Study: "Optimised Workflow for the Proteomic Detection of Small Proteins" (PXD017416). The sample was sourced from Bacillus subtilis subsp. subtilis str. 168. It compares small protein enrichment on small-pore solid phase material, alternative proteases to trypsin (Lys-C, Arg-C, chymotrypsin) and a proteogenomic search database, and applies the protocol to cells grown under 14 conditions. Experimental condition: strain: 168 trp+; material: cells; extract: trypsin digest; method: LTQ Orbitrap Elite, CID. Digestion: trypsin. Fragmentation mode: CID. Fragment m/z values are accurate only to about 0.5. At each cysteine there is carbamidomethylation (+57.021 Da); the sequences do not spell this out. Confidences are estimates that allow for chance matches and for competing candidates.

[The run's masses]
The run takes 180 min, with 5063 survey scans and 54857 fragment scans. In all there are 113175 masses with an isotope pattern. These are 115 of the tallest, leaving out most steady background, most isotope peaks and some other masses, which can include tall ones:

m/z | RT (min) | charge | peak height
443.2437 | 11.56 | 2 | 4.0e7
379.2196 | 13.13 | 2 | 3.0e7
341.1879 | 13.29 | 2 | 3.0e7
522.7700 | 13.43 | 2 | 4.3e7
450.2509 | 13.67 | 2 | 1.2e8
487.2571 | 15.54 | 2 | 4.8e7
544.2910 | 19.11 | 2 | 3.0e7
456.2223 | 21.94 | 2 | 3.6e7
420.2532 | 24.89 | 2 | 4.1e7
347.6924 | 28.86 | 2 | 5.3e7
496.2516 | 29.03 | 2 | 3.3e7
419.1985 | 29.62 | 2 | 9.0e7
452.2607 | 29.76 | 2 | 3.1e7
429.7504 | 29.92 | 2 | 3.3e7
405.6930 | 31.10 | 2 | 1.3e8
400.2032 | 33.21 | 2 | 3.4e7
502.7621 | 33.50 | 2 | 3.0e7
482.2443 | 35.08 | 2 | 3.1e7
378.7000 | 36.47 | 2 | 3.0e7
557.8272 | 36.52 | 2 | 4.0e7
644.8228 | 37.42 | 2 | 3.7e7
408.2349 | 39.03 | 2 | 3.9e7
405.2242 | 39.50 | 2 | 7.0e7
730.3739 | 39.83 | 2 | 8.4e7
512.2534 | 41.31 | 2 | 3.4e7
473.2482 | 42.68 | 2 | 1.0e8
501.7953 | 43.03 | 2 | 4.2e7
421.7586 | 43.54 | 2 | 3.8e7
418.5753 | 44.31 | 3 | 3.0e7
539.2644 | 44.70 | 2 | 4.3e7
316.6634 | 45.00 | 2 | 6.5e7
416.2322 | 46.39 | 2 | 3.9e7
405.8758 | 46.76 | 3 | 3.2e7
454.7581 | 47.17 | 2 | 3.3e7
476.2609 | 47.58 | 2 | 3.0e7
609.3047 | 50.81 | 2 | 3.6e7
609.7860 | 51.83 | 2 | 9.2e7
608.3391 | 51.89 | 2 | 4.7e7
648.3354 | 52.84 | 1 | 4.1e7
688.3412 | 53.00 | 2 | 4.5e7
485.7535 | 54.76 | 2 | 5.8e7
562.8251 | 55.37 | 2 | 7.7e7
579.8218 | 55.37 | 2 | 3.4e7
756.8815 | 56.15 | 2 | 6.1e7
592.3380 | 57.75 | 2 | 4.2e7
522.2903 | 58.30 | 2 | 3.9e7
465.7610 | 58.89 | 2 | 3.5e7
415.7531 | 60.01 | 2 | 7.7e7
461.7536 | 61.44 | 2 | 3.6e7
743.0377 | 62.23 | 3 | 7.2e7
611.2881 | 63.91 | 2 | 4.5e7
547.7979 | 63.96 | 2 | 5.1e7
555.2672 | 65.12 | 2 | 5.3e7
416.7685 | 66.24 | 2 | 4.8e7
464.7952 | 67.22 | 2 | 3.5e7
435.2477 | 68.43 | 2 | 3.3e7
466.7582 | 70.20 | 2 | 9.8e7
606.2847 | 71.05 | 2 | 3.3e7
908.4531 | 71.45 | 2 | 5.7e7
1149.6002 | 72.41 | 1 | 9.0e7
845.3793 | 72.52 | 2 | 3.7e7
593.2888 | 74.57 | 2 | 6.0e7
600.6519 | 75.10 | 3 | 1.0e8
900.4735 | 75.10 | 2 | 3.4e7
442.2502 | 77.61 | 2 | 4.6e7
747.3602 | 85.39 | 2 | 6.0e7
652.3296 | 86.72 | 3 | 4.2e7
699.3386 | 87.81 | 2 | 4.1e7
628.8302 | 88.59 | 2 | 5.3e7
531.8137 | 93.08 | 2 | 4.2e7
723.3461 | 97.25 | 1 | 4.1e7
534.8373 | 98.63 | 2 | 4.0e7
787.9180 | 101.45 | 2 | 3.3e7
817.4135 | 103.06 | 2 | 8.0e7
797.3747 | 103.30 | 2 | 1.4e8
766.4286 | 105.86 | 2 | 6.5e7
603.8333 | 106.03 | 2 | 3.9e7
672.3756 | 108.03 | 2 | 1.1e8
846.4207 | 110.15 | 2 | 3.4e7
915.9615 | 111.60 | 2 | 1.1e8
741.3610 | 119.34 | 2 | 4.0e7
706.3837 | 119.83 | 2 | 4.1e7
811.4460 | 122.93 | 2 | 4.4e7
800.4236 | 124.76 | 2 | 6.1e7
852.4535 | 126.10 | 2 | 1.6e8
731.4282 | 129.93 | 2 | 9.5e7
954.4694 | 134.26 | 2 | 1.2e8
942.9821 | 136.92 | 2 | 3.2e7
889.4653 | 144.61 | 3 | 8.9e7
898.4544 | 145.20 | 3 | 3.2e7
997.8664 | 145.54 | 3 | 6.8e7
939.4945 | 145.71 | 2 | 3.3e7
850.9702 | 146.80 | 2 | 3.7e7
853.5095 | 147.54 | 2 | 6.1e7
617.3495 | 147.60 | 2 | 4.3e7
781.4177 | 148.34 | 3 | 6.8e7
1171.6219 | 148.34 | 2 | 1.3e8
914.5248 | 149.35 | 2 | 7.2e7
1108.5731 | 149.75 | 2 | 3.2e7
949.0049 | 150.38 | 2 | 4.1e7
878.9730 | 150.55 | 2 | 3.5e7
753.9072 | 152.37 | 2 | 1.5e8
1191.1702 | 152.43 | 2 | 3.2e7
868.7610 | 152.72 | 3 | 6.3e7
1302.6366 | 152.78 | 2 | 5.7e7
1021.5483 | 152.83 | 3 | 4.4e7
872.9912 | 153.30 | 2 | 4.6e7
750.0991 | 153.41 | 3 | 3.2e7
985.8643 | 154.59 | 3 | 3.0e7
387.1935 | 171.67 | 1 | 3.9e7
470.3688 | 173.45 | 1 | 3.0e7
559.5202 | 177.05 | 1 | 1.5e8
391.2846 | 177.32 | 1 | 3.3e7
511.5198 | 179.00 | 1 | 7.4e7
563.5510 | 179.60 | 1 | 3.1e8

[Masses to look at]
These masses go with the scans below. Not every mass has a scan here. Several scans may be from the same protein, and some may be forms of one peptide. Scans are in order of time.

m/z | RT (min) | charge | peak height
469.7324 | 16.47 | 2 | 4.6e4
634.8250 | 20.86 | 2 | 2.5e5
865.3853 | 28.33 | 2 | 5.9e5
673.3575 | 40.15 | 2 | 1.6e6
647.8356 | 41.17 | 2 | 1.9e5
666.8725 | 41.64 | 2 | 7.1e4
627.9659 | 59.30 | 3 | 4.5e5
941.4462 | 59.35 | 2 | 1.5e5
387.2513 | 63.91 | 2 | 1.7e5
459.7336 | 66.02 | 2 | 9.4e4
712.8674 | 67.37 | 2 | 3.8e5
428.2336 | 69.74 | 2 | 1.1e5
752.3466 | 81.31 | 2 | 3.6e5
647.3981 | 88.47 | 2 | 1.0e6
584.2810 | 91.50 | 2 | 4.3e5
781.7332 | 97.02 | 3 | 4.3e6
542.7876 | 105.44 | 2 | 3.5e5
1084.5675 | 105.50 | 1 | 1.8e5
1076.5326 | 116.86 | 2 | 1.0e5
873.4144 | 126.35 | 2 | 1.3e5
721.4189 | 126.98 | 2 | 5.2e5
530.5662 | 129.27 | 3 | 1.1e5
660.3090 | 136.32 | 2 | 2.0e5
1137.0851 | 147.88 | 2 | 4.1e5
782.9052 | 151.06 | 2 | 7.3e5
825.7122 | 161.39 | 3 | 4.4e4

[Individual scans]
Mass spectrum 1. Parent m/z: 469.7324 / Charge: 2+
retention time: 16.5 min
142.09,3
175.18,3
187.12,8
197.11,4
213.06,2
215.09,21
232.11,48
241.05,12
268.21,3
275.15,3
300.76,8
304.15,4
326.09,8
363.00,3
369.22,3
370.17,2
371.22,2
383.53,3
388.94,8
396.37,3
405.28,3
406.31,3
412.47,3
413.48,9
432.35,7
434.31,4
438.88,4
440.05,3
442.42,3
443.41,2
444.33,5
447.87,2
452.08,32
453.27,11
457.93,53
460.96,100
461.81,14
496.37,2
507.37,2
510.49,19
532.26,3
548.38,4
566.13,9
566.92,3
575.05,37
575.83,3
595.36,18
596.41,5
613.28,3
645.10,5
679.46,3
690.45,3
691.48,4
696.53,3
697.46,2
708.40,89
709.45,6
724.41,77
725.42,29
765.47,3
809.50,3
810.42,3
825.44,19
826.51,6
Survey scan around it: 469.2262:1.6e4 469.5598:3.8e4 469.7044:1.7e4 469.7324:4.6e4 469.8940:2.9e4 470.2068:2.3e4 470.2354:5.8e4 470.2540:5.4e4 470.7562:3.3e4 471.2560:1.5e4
Peptide: ITEYQER, probability 0.95
From: Probable N-acetyltransferase YjcK (yjcK, O31633)
Annotation: 460.96 (precursor-H2O²⁺); 724.41 (y5); 725.42 (y5 iso1); 215.09 (b2); 825.44 (y6); 595.36 (y4); 413.48 (y6²⁺); 187.12 (a2); 326.09 (b3-H2O); 432.35 (y3); 826.51 (y6 iso1); 596.41 (y4 iso1); 304.15 (y2); 197.11 (b2-H2O); 175.18 (y1); 507.37 (b4)

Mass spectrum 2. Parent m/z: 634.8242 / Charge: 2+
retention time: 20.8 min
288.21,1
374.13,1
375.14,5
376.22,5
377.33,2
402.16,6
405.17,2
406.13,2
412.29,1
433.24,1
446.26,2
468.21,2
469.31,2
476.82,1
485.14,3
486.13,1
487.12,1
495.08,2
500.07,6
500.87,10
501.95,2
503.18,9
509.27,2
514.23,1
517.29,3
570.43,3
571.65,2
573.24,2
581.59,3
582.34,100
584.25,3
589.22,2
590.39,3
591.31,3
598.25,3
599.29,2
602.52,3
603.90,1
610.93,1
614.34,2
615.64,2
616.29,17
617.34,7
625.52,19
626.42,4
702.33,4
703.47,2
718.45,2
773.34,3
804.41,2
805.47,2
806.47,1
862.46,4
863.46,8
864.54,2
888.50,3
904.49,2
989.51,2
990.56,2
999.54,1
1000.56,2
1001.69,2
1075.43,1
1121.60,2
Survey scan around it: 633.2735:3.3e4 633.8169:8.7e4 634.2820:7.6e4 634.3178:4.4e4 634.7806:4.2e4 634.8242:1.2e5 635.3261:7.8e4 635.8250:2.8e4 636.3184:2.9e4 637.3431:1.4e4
Peptide: unidentified

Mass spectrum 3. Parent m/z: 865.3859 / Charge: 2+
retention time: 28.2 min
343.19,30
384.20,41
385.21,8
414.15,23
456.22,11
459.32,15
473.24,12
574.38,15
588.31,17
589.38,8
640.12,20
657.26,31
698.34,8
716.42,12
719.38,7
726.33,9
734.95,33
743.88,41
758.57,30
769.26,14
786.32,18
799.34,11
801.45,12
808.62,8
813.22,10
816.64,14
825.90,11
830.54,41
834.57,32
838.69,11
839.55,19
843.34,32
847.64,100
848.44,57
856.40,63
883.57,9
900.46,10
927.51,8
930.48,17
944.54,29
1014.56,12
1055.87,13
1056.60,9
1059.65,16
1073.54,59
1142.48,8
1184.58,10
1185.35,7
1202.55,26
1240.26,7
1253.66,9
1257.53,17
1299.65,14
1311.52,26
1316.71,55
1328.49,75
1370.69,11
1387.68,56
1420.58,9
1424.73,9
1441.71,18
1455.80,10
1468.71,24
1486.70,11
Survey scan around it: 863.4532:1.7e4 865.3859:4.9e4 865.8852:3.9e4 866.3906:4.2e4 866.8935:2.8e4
Peptide: no reliable match

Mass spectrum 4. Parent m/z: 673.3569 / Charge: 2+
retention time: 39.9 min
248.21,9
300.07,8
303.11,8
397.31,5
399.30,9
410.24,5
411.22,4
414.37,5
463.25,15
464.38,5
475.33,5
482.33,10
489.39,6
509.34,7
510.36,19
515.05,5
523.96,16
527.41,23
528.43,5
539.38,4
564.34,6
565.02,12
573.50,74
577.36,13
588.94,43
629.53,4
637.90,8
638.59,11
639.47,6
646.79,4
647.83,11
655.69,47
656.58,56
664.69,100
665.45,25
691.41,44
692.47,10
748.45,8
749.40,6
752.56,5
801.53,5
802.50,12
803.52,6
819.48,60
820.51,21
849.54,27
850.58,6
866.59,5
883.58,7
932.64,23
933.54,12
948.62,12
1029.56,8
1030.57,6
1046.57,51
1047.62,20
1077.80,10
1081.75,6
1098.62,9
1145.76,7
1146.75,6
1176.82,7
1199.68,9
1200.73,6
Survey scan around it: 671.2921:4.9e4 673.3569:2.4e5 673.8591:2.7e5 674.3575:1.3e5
Peptide: SLVNLQNNSQTK, probability 0.99
From: Uncharacterized protein YdjO (ydjO, O34759)
Annotation: 664.69 (precursor-H2O²⁺); 573.50 (y10²⁺); 819.48 (y7); 1046.57 (y9); 691.41 (y6); 527.41 (b5); 932.64 (y8); 820.51 (y7 iso1); 1047.62 (y9 iso1); 510.36 (b5-NH3); 523.96 (y9²⁺); 463.25 (y4); 577.36 (y5); 933.54 (y8 iso1); 802.50 (y7-NH3); 692.47 (y6 iso1); 1098.62 (b10); 1199.68 (b11); 248.21 (y2); 1029.56 (y9-NH3); 883.58 (b8); 1145.76 (y10); 509.34 (b5-H2O); 803.52 (y7-NH3 iso1); 1200.73 (b11 iso1); 1030.57 (y9-NH3 iso1); 1146.75 (y10 iso1); 414.37 (b4); 801.53 (y7-H2O); 866.59 (b8-NH3); 410.24 (y7²⁺); 528.43 (b5 iso1); 752.56 (b7-NH3); 397.31 (b4-NH3); 464.38 (y4 iso1)

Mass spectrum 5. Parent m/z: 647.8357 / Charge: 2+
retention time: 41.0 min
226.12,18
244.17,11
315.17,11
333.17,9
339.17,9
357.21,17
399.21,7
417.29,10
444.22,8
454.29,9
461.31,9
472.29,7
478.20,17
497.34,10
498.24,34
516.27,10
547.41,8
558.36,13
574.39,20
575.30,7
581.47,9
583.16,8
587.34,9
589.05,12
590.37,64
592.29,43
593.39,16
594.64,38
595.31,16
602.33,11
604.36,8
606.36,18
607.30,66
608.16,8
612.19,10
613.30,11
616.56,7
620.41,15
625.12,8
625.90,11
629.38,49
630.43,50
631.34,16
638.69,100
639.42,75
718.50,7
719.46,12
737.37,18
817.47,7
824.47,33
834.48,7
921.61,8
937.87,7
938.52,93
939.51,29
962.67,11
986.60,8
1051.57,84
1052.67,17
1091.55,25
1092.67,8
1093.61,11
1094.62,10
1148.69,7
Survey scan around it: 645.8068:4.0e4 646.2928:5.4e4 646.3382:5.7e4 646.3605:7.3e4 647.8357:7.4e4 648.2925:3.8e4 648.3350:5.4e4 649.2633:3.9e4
Peptide: DKINSYLQEGK, probability 0.99
From: Flagellar protein FliL (fliL, P23452)
Annotation: 638.69 (precursor-H2O²⁺); 938.52 (y8); 1051.57 (y9); 590.37 (y10²⁺); 824.47 (y7); 939.51 (y8 iso1); 1091.55 (b9); 574.39 (y5); 226.12 (b2-H2O); 737.37 (y6); 357.21 (b3); 1052.67 (y9 iso1); 558.36 (b5); 315.17 (y3-H2O); 244.17 (b2); 962.67 (b8); 339.17 (b3-H2O); 454.29 (b4-NH3); 461.31 (y4); 333.17 (y3); 1092.67 (b9 iso1); 444.22 (y4-NH3); 817.47 (b7-NH3); 575.30 (y5 iso1); 1148.69 (b10); 834.48 (b7)

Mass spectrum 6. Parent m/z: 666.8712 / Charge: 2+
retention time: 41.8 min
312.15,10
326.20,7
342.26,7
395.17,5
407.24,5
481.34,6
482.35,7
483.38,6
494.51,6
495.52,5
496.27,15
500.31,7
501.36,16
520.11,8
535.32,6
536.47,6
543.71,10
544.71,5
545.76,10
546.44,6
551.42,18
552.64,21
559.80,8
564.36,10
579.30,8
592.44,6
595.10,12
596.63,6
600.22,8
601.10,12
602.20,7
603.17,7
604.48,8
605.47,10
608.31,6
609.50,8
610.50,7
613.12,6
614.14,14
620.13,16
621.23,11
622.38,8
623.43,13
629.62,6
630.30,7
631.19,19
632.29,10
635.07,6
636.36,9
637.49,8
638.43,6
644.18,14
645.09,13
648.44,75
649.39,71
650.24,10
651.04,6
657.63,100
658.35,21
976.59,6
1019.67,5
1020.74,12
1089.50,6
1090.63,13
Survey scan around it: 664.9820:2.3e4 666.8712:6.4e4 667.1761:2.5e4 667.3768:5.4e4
Peptide: unassigned

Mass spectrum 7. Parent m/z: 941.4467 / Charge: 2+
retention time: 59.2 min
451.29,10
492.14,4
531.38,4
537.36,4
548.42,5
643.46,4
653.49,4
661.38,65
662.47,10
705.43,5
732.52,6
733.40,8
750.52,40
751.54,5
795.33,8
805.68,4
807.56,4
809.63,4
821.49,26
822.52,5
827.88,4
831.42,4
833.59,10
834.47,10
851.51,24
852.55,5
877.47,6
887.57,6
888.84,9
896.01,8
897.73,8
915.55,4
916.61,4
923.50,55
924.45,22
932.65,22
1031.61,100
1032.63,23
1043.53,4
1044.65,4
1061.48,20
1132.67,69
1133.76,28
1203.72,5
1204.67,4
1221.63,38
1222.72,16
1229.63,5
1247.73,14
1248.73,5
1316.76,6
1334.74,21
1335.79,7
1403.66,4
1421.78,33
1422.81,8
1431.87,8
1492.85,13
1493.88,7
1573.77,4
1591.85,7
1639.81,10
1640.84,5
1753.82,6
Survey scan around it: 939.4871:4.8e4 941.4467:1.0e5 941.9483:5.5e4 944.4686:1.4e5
Peptide: KNFASSDTPLCPLCGSK, probability 0.99
From: Uncharacterized protein YdjO (ydjO, O34759)
Annotation: 1031.61 (y9); 1132.67 (y10); 661.38 (y6); 750.52 (b7); 1221.63 (b11); 1421.78 (y13); 1133.76 (y10 iso1); 821.49 (y7); 851.51 (b8); 1032.63 (y9 iso1); 932.65 (precursor-H2O²⁺); 1334.74 (y12); 1222.72 (b11 iso1); 1247.73 (y11); 1492.85 (y14); 833.59 (b8-H2O); 662.47 (y6 iso1); 1639.81 (y15); 451.29 (y4); 733.40 (b7-NH3); 1422.81 (y13 iso1); 1431.87 (b13); 1493.88 (y14 iso1); 1591.85 (b14); 1335.79 (y12 iso1); 1753.82 (y16); 732.52 (b7-H2O); 877.47 (y16²⁺); 1316.76 (y12-H2O); 1248.73 (y11 iso1); 751.54 (b7 iso1); 822.52 (y7 iso1); 1203.72 (b11-H2O); 1229.63 (y11-H2O); 1640.84 (y15 iso1); 548.42 (b5); 852.55 (b8 iso1); 1403.66 (y13-H2O); 1043.53 (b10-H2O); 643.46 (y6-H2O); 531.38 (b5-NH3); 1573.77 (b14-H2O)

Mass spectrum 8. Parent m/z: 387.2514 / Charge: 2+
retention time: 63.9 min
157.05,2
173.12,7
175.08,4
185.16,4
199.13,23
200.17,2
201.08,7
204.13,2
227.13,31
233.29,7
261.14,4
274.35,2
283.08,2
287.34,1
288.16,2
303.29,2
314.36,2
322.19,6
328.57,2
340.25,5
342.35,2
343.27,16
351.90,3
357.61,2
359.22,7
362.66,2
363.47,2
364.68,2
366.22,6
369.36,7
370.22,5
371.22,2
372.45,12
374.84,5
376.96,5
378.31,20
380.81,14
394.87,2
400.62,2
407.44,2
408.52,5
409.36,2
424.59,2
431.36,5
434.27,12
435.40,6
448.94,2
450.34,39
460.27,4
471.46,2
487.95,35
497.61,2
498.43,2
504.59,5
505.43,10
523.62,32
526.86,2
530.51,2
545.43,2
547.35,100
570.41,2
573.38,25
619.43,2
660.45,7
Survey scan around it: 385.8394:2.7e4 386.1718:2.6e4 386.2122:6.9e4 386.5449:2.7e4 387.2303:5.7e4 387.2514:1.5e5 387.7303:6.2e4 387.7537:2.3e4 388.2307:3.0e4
Peptide: LILMVGK, probability 0.95
From: SF3 helicase domain-containing protein (SC09_Contig28orf00221, A0A0D1KMM8)
Annotation: 547.35 (y5); 227.13 (b2); 199.13 (a2); 378.31 (precursor-H2O²⁺); 434.27 (y4); 660.45 (y6); 340.25 (b3); 570.41 (b5); 303.29 (y3); 204.13 (y2)

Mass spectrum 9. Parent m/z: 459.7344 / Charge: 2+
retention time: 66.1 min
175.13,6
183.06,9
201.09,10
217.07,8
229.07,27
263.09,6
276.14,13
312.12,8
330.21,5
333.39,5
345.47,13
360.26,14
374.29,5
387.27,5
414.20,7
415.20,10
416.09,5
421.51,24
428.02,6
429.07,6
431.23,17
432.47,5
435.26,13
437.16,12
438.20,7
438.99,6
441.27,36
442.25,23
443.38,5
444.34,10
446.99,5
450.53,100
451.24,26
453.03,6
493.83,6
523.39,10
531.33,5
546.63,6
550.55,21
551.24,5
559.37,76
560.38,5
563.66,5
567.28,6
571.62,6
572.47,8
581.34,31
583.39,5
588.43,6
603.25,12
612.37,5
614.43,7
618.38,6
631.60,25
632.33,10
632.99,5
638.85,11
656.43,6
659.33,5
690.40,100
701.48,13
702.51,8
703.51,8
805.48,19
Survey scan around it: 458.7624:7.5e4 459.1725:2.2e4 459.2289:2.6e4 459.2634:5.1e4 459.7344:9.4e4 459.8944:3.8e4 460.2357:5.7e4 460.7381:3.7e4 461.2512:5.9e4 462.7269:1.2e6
Peptide: LDMPDSLK, probability 0.70
From: Farnesyl diphosphate synthase (ispA, P54383), if the peptide is right
Annotation: 450.53 (precursor-H2O²⁺); 690.40 (y6); 559.37 (y5); 229.07 (b2); 805.48 (y7); 360.26 (b3); 444.34 (y4-H2O); 201.09 (a2); 330.21 (y3-NH3); 659.33 (b6); 560.38 (y5 iso1)

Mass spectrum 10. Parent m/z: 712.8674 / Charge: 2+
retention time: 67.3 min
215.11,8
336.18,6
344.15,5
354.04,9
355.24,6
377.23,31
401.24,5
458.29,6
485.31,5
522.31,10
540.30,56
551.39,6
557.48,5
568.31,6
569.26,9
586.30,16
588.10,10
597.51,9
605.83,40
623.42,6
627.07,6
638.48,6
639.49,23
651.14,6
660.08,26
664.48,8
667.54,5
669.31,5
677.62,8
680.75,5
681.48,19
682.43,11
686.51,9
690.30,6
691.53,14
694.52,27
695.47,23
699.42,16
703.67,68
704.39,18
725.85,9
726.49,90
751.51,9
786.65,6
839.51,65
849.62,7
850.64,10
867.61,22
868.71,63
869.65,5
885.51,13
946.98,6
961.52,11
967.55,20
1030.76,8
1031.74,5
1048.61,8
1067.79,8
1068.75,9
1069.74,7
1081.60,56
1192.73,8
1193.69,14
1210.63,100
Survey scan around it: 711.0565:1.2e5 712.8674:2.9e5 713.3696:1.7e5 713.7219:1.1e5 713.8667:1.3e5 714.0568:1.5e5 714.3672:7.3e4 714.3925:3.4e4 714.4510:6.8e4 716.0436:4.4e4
Peptide: TIENQLSVYTEK, probability 0.99
From: Farnesyl diphosphate synthase (ispA, P54383)
Annotation: 1210.63 (y10); 726.49 (y6); 703.67 (precursor-H2O²⁺); 839.51 (y7); 1081.60 (y9); 540.30 (y4); 605.83 (y10²⁺); 377.23 (y3); 639.49 (y5); 967.55 (y8); 681.48 (b6-H2O); 586.30 (b5); 699.42 (b6); 1193.69 (y10-NH3); 885.51 (b8); 682.43 (b6-H2O iso1); 522.31 (y4-H2O); 569.26 (b5-NH3); 1048.61 (b9); 215.11 (b2); 458.29 (b4); 568.31 (b5-H2O); 344.15 (b3)

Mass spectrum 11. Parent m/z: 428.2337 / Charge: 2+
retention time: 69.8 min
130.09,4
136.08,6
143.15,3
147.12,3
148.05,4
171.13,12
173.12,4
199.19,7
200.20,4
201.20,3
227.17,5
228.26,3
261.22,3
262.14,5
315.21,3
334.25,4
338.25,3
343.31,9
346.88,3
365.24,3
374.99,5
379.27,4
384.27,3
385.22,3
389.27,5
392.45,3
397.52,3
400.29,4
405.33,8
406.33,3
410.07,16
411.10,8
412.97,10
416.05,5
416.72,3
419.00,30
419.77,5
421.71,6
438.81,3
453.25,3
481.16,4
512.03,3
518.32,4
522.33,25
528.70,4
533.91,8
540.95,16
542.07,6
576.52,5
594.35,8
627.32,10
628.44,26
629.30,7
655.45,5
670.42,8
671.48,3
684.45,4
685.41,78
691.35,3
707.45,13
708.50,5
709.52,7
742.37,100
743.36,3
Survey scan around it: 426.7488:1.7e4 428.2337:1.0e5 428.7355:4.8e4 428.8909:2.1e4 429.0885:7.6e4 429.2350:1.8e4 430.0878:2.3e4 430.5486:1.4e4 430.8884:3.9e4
Peptide: IGYFLDK, probability 0.99
From: Probable N-acetyltransferase YjcK (yjcK, O31633)
Annotation: 742.37 (y6); 685.41 (y5); 419.00 (precursor-H2O²⁺); 522.33 (y4); 171.13 (b2); 343.31 (y5²⁺); 594.35 (b5); 709.52 (b6); 136.08 (imm(Y)); 262.14 (y2); 334.25 (b3); 130.09 (y1-NH3); 143.15 (a2); 691.35 (b6-H2O); 147.12 (y1); 743.36 (y6 iso1)

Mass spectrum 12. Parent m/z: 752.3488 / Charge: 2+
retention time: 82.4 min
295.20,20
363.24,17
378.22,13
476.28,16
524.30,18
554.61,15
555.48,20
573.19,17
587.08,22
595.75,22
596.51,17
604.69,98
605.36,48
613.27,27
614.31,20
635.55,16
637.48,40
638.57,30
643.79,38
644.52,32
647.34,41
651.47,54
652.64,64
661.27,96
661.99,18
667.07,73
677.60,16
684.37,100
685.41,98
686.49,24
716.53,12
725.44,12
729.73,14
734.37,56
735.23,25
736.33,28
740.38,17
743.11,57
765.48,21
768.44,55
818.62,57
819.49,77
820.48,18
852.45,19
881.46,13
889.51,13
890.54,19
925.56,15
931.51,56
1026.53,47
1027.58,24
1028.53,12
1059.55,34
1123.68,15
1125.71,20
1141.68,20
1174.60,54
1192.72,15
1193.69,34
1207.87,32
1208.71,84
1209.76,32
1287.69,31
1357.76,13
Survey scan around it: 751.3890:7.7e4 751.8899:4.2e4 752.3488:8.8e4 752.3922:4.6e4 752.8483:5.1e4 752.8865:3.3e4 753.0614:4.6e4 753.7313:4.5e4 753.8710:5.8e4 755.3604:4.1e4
Peptide: SELDQYYELSEK, probability 0.99
From: Holo-[acyl-carrier-protein] synthase (acpS, P96618)
Annotation: 743.11 (precursor-H2O²⁺); 931.51 (y7); 768.44 (y6); 1174.60 (y9); 605.36 (y5); 1059.55 (y8); 644.52 (y10²⁺); 1287.69 (y10); 736.33 (b6); 1141.68 (b9); 573.19 (b5); 363.24 (y3); 476.28 (y4); 635.55 (y10-H2O²⁺); 881.46 (b7-H2O); 1357.76 (b11)

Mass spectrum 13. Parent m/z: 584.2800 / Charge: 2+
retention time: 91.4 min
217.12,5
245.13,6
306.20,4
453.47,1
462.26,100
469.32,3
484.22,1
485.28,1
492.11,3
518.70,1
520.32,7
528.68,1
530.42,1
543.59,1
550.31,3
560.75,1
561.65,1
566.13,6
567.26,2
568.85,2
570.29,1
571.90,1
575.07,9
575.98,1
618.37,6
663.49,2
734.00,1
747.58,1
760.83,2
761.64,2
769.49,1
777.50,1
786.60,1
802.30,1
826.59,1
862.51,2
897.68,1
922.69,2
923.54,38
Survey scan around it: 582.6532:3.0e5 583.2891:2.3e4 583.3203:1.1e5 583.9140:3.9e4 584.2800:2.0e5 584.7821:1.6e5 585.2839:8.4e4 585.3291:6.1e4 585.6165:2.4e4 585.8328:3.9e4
Peptide: MLPYIEDMR, probability 0.99
From: 2-C-methyl-D-erythritol 2,4-cyclodiphosphate synthase (ispF, Q06756)
Annotation: 462.26 (y7²⁺); 923.54 (y7); 575.07 (precursor-H2O²⁺); 245.13 (b2); 618.37 (b5); 217.12 (a2); 306.20 (y2); 550.31 (y4); 663.49 (y5)

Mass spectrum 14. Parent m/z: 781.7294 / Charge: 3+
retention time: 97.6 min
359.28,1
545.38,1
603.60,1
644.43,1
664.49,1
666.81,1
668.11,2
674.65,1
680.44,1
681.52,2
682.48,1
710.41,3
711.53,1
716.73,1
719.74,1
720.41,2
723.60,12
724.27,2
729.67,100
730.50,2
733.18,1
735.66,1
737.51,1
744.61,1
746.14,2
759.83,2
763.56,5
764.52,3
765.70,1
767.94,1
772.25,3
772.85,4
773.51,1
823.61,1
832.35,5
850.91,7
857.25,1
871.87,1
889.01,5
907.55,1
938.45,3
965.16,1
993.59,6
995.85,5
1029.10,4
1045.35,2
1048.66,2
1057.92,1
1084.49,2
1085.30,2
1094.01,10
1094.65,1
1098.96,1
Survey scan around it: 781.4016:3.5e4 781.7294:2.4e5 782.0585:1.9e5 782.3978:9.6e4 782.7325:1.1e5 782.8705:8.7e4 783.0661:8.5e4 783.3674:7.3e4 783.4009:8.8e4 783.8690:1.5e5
Peptide: no reliable match

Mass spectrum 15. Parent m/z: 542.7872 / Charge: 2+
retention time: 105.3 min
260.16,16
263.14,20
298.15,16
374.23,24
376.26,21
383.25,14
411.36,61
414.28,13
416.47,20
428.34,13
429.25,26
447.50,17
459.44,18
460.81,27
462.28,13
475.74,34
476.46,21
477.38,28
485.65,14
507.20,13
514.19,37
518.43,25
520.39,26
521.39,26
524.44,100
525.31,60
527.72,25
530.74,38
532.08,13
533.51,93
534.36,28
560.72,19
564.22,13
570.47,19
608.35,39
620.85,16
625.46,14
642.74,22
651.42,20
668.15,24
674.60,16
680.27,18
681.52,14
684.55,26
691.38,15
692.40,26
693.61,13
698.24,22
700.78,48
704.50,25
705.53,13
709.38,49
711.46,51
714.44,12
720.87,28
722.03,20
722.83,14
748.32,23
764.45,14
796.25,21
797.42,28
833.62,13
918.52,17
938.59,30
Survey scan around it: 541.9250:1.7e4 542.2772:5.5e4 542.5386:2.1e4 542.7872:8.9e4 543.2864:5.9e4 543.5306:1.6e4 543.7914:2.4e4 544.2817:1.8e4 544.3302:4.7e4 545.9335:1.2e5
Peptide: VYITSFNLQ, probability 0.99
From: Flagellar protein FliL (fliL, P23452)
Annotation: 533.51 (precursor-H2O²⁺); 711.46 (b6); 709.38 (y6); 608.35 (y5); 938.59 (b8); 477.38 (b4); 692.40 (y6-NH3); 521.39 (y4); 374.23 (y3); 376.26 (b3); 263.14 (b2); 260.16 (y2); 691.38 (y6-H2O)

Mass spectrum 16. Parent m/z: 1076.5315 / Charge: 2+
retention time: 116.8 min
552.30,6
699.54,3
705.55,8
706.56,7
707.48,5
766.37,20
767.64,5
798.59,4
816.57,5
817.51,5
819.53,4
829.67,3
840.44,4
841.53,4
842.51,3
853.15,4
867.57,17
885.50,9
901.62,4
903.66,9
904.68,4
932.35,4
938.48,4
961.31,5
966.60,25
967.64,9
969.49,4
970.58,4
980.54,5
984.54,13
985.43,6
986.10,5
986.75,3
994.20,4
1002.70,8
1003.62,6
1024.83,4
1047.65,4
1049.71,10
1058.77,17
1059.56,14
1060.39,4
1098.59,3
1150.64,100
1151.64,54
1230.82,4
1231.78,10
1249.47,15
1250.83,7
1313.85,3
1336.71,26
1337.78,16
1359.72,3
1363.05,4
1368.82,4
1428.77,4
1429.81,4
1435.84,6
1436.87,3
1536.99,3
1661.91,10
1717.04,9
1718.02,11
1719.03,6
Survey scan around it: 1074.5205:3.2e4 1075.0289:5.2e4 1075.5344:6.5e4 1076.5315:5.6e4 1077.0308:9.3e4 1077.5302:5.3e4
Peptide: FPEIETVSVPSSLPYDESR, probability 0.90
From: Bis(5'-nucleosyl)-tetraphosphatase PrpE [asymmetrical] (prpE, O31614)
Annotation: 1150.64 (y10); 1151.64 (y10 iso1); 1336.71 (y12); 966.60 (y8); 766.37 (y6); 1337.78 (y12 iso1); 1249.47 (y11); 984.54 (b9-H2O); 1231.78 (y11-H2O); 903.66 (b8); 885.50 (b8-H2O); 967.64 (y8 iso1); 1002.70 (b9); 1003.62 (b9 iso1); 1435.84 (y13); 985.43 (b9-H2O iso1); 816.57 (b7); 798.59 (b7-H2O); 904.68 (b8 iso1); 1368.82 (b13-H2O); 1436.87 (y13 iso1); 1536.99 (y14); 699.54 (b6-H2O)

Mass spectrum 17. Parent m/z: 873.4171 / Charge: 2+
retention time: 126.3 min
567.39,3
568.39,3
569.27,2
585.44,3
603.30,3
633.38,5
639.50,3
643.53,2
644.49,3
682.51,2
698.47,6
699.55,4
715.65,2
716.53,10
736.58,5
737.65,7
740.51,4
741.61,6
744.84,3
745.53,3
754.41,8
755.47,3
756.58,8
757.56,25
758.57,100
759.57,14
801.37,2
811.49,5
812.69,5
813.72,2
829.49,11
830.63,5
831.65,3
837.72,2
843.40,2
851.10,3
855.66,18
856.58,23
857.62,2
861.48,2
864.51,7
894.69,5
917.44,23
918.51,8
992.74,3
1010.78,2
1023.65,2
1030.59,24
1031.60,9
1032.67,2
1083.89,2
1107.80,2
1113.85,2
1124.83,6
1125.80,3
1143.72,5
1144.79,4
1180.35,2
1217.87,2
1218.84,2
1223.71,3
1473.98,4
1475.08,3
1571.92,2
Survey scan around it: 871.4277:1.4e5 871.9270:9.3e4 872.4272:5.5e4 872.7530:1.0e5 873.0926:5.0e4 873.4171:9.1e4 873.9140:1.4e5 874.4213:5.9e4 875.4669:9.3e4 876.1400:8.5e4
Peptide: DSLTDAIIYDSDYVR, probability 0.99
From: Putative zinc protease AlbF (albF, P71006)
Annotation: 1030.59 (y8); 917.44 (y7); 829.49 (b8); 1031.60 (y8 iso1); 754.41 (y6); 918.51 (y7 iso1); 864.51 (precursor-H2O²⁺); 698.47 (b7-H2O); 1143.72 (y9); 811.49 (b8-H2O); 830.63 (b8 iso1); 1144.79 (y9 iso1); 585.44 (b6-H2O); 639.50 (y5); 603.30 (b6); 755.47 (y6 iso1); 1571.92 (b14)

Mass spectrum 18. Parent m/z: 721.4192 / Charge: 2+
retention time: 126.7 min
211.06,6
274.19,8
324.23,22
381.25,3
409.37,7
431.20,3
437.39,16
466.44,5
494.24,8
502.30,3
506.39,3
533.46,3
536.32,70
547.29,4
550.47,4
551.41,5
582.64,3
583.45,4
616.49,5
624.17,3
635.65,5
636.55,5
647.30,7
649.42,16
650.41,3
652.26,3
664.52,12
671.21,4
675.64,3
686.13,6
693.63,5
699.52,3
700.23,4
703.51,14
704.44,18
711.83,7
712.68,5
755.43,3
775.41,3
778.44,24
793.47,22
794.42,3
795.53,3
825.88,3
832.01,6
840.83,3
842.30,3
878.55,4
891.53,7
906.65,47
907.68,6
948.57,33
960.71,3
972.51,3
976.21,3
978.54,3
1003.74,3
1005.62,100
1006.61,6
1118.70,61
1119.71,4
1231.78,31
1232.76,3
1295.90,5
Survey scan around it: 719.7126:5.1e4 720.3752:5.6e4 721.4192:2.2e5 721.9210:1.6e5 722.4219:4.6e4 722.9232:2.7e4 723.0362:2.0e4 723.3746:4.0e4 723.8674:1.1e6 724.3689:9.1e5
Peptide: PLIIGGIEIPYEK, probability 0.99
From: 2-C-methyl-D-erythritol 2,4-cyclodiphosphate synthase (ispF, Q06756)
Annotation: 1005.62 (y9); 536.32 (y4); 1118.70 (y10); 906.65 (b9); 948.57 (y8); 1231.78 (y11); 778.44 (y6); 793.47 (b8); 324.23 (b3); 437.39 (b4); 649.42 (y5); 664.52 (b7); 494.24 (b5 or y9-H2O²⁺); 409.37 (a4); 891.53 (y7); 211.06 (b2); 907.68 (b9 iso1); 1006.61 (y9 iso1); 466.44 (a5); 1295.90 (b12); 551.41 (b6); 616.49 (y11²⁺); 1119.71 (y10 iso1); 794.42 (b8 iso1); 533.46 (b6-H2O); 1232.76 (y11 iso1); 650.41 (y5 iso1); 1003.74 (b10)

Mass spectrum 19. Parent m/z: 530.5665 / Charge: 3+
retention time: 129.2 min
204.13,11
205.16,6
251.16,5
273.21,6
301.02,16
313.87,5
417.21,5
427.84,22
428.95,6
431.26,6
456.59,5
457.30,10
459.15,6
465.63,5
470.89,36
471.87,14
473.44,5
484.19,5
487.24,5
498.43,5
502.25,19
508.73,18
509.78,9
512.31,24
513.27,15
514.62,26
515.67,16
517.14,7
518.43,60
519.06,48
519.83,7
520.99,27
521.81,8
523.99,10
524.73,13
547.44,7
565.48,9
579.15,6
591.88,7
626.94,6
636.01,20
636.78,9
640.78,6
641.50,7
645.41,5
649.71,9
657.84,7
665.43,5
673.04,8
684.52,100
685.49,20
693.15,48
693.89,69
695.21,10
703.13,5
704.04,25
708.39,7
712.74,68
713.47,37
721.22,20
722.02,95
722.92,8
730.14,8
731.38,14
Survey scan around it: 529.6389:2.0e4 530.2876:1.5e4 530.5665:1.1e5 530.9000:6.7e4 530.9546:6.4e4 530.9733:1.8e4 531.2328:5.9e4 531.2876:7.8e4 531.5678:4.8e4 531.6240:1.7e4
Peptide: not identified

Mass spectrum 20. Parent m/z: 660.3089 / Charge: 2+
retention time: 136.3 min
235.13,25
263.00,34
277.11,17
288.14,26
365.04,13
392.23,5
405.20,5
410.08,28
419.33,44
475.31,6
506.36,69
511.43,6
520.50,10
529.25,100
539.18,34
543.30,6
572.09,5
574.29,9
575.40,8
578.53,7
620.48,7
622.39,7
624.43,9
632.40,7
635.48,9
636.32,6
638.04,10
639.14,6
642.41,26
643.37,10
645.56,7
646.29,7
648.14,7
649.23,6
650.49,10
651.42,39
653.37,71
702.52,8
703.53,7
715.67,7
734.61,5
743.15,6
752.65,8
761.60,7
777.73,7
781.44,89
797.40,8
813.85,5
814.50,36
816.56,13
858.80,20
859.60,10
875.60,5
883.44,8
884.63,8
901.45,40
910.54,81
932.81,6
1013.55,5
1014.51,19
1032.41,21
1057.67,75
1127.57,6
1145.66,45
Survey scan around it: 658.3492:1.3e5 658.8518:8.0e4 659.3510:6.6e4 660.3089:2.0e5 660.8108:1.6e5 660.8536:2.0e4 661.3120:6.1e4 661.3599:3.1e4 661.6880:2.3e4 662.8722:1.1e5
Peptide: DFFEQFSMIR, probability 0.99
From: Probable N-acetyltransferase YjcK (yjcK, O31633)
Annotation: 529.25 (y8²⁺); 781.44 (y6); 910.54 (y7); 1057.67 (y8); 653.37 (y5); 506.36 (y4); 1145.66 (b9); 419.33 (y3); 901.45 (b7); 651.42 (precursor-H2O²⁺); 814.50 (b6); 263.00 (b2); 539.18 (b4); 410.08 (b3); 288.14 (y2); 235.13 (a2); 1032.41 (b8); 1014.51 (b8-H2O); 520.50 (y8-H2O²⁺); 635.48 (y5-H2O); 883.44 (b7-H2O); 797.40 (b6-NH3); 1127.57 (b9-H2O); 511.43 (a4); 392.23 (b3-H2O)

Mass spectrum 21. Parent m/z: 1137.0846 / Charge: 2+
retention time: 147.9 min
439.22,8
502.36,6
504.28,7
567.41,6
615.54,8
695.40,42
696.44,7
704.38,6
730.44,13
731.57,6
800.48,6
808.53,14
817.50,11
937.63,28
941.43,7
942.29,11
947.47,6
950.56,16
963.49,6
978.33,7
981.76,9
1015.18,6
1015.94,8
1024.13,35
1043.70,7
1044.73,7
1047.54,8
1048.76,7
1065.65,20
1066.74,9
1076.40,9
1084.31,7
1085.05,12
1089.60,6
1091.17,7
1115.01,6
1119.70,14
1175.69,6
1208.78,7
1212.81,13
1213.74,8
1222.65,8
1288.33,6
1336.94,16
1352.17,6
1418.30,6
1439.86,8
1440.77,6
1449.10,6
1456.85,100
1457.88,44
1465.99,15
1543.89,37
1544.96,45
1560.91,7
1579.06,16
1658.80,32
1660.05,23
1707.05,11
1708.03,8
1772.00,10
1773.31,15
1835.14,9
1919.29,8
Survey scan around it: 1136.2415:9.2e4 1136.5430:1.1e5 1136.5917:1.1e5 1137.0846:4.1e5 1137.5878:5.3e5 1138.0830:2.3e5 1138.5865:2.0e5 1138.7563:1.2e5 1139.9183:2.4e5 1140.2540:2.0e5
Peptide: ILFQLDSPFFQEIQQTYR, probability 0.99
From: Putative zinc protease AlbF (albF, P71006)
Annotation: 1456.85 (y11); 1544.96 (y12 iso1); 1457.88 (y11 iso1); 695.40 (y5); 1543.89 (y12); 1024.13 (y16²⁺); 1658.80 (y13); 937.63 (y7); 1065.65 (y8); 950.56 (y15²⁺); 1579.06 (b13); 1336.94 (b11); 1465.99 (b12); 808.53 (y6); 730.44 (b6); 1212.81 (y9); 817.50 (b7); 1707.05 (b14); 1772.00 (y14); 1066.74 (y8 iso1); 1835.14 (b15); 1213.74 (y9 iso1); 439.22 (y3); 1047.54 (y8-H2O); 615.54 (b5); 1439.86 (y11-NH3); 1708.03 (b14 iso1); 1044.73 (b9-NH3); 696.44 (y5 iso1); 1208.78 (b10); 1043.70 (b9-H2O); 1560.91 (b13-H2O); 1015.18 (y16-H2O²⁺); 800.48 (b7-NH3); 567.41 (y4); 1440.77 (y11-NH3 iso1); 731.57 (b6 iso1); 502.36 (b4)

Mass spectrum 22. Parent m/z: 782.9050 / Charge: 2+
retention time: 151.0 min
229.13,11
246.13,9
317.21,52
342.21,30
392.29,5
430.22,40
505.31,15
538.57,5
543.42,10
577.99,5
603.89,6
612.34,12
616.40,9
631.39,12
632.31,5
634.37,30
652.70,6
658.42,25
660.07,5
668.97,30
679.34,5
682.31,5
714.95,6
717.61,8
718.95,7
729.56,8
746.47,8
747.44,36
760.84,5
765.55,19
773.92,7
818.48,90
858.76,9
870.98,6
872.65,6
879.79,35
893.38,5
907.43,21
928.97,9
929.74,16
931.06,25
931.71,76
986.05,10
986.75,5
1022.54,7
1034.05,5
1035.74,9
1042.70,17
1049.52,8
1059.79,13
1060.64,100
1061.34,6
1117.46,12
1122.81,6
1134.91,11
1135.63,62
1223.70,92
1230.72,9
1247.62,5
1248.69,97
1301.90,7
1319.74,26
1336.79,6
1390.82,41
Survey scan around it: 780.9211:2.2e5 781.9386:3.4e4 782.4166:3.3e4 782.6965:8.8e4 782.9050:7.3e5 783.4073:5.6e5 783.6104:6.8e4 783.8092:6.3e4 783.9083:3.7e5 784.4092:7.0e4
Peptide: DLLYELCDLIAAR, probability 0.99
From: Farnesyl diphosphate synthase (ispA, P54383)
Annotation: 1060.64 (y9); 1248.69 (b10); 1223.70 (y10); 818.48 (y7); 931.71 (y8); 1135.63 (b9); 317.21 (y3); 1390.82 (b12); 430.22 (y4); 747.44 (b6); 342.21 (b3); 634.37 (b5); 668.97 (y11²⁺); 1319.74 (b11); 658.42 (y6); 907.43 (b7); 505.31 (b4); 612.34 (y10²⁺); 229.13 (b2); 543.42 (y5); 246.13 (y2); 616.40 (b5-H2O); 1230.72 (b10-H2O); 729.56 (b6-H2O); 1022.54 (b8); 773.92 (precursor-H2O²⁺); 1336.79 (y11); 660.07 (y11-H2O²⁺)

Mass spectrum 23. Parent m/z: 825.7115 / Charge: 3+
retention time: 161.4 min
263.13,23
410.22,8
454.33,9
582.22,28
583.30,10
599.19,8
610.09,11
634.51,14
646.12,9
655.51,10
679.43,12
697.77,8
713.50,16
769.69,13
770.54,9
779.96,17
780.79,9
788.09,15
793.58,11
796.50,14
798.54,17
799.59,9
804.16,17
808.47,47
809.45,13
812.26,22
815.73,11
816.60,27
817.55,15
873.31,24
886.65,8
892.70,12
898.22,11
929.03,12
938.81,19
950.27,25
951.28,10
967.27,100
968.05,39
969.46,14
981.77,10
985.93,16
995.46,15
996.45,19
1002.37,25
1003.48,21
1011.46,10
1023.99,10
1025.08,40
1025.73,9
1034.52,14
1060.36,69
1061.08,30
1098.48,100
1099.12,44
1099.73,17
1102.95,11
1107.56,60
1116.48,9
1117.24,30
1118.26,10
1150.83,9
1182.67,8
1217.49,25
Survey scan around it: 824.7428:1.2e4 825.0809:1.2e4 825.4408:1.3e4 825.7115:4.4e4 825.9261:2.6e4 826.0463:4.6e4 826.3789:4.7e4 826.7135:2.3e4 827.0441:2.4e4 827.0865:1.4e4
Peptide: no peptide assigned

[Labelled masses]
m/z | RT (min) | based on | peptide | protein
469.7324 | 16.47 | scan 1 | ITEYQER | yjcK
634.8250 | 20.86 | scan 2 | unassigned | -
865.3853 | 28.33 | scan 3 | unassigned | -
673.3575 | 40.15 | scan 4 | SLVNLQNNSQTK | ydjO
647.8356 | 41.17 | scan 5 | DKINSYLQEGK | fliL
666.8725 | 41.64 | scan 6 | unassigned | -
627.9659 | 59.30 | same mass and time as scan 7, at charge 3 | KNFASSDTPLCPLCGSK | ydjO
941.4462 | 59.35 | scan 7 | KNFASSDTPLCPLCGSK | ydjO
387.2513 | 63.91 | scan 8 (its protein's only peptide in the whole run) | LILMVGK | SF3 helicase domain-containing protein (A0A0D1KMM8) (rests on one peptide)
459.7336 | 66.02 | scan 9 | LDMPDSLK (uncertain) | ispA, if the peptide is right
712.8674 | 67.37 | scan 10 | TIENQLSVYTEK | ispA
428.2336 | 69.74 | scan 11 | IGYFLDK | yjcK
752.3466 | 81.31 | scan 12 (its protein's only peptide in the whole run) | SELDQYYELSEK | acpS (rests on one peptide)
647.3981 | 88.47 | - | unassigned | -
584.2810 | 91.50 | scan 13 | MLPYIEDMR | ispF
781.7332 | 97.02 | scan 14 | unassigned | -
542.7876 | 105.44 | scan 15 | VYITSFNLQ | fliL
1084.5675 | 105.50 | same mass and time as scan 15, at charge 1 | VYITSFNLQ | fliL
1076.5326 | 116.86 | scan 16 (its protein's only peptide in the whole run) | FPEIETVSVPSSLPYDESR | prpE (rests on one peptide)
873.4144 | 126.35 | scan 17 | DSLTDAIIYDSDYVR | albF
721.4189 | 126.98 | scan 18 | PLIIGGIEIPYEK | ispF
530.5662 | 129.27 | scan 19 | unassigned | -
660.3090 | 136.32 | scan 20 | DFFEQFSMIR | yjcK
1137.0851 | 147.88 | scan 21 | ILFQLDSPFFQEIQQTYR | albF
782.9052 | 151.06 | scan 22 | DLLYELCDLIAAR | ispA
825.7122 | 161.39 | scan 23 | unassigned | -

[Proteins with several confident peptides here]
- Scans 1, 11 and 20: 3 peptides of Probable N-acetyltransferase YjcK (yjcK, O31633). These scans cover residues 29-38, 52-58 and 96-102 of its 181 residues.
- Scans 4 and 7: 2 peptides of Uncharacterized protein YdjO (ydjO, O34759). These scans cover residues 33-49 and 56-67 of its 69 residues.
- Scans 5 and 15: 2 peptides of Flagellar protein FliL (fliL, P23452). These scans cover residues 118-128 and 132-140 of its 140 residues.
- Scans 10 and 22: 2 peptides of Farnesyl diphosphate synthase (ispA, P54383). These scans cover residues 15-26 and 282-294 of its 296 residues. Scan 9 may belong here too.
- Scans 13 and 18: 2 peptides of 2-C-methyl-D-erythritol 2,4-cyclodiphosphate synthase (ispF, Q06756). These scans cover residues 18-30 and 106-114 of its 158 residues.
- Scans 17 and 21: 2 peptides of Putative zinc protease AlbF (albF, P71006). These scans cover residues 284-301 and 356-370 of its 426 residues.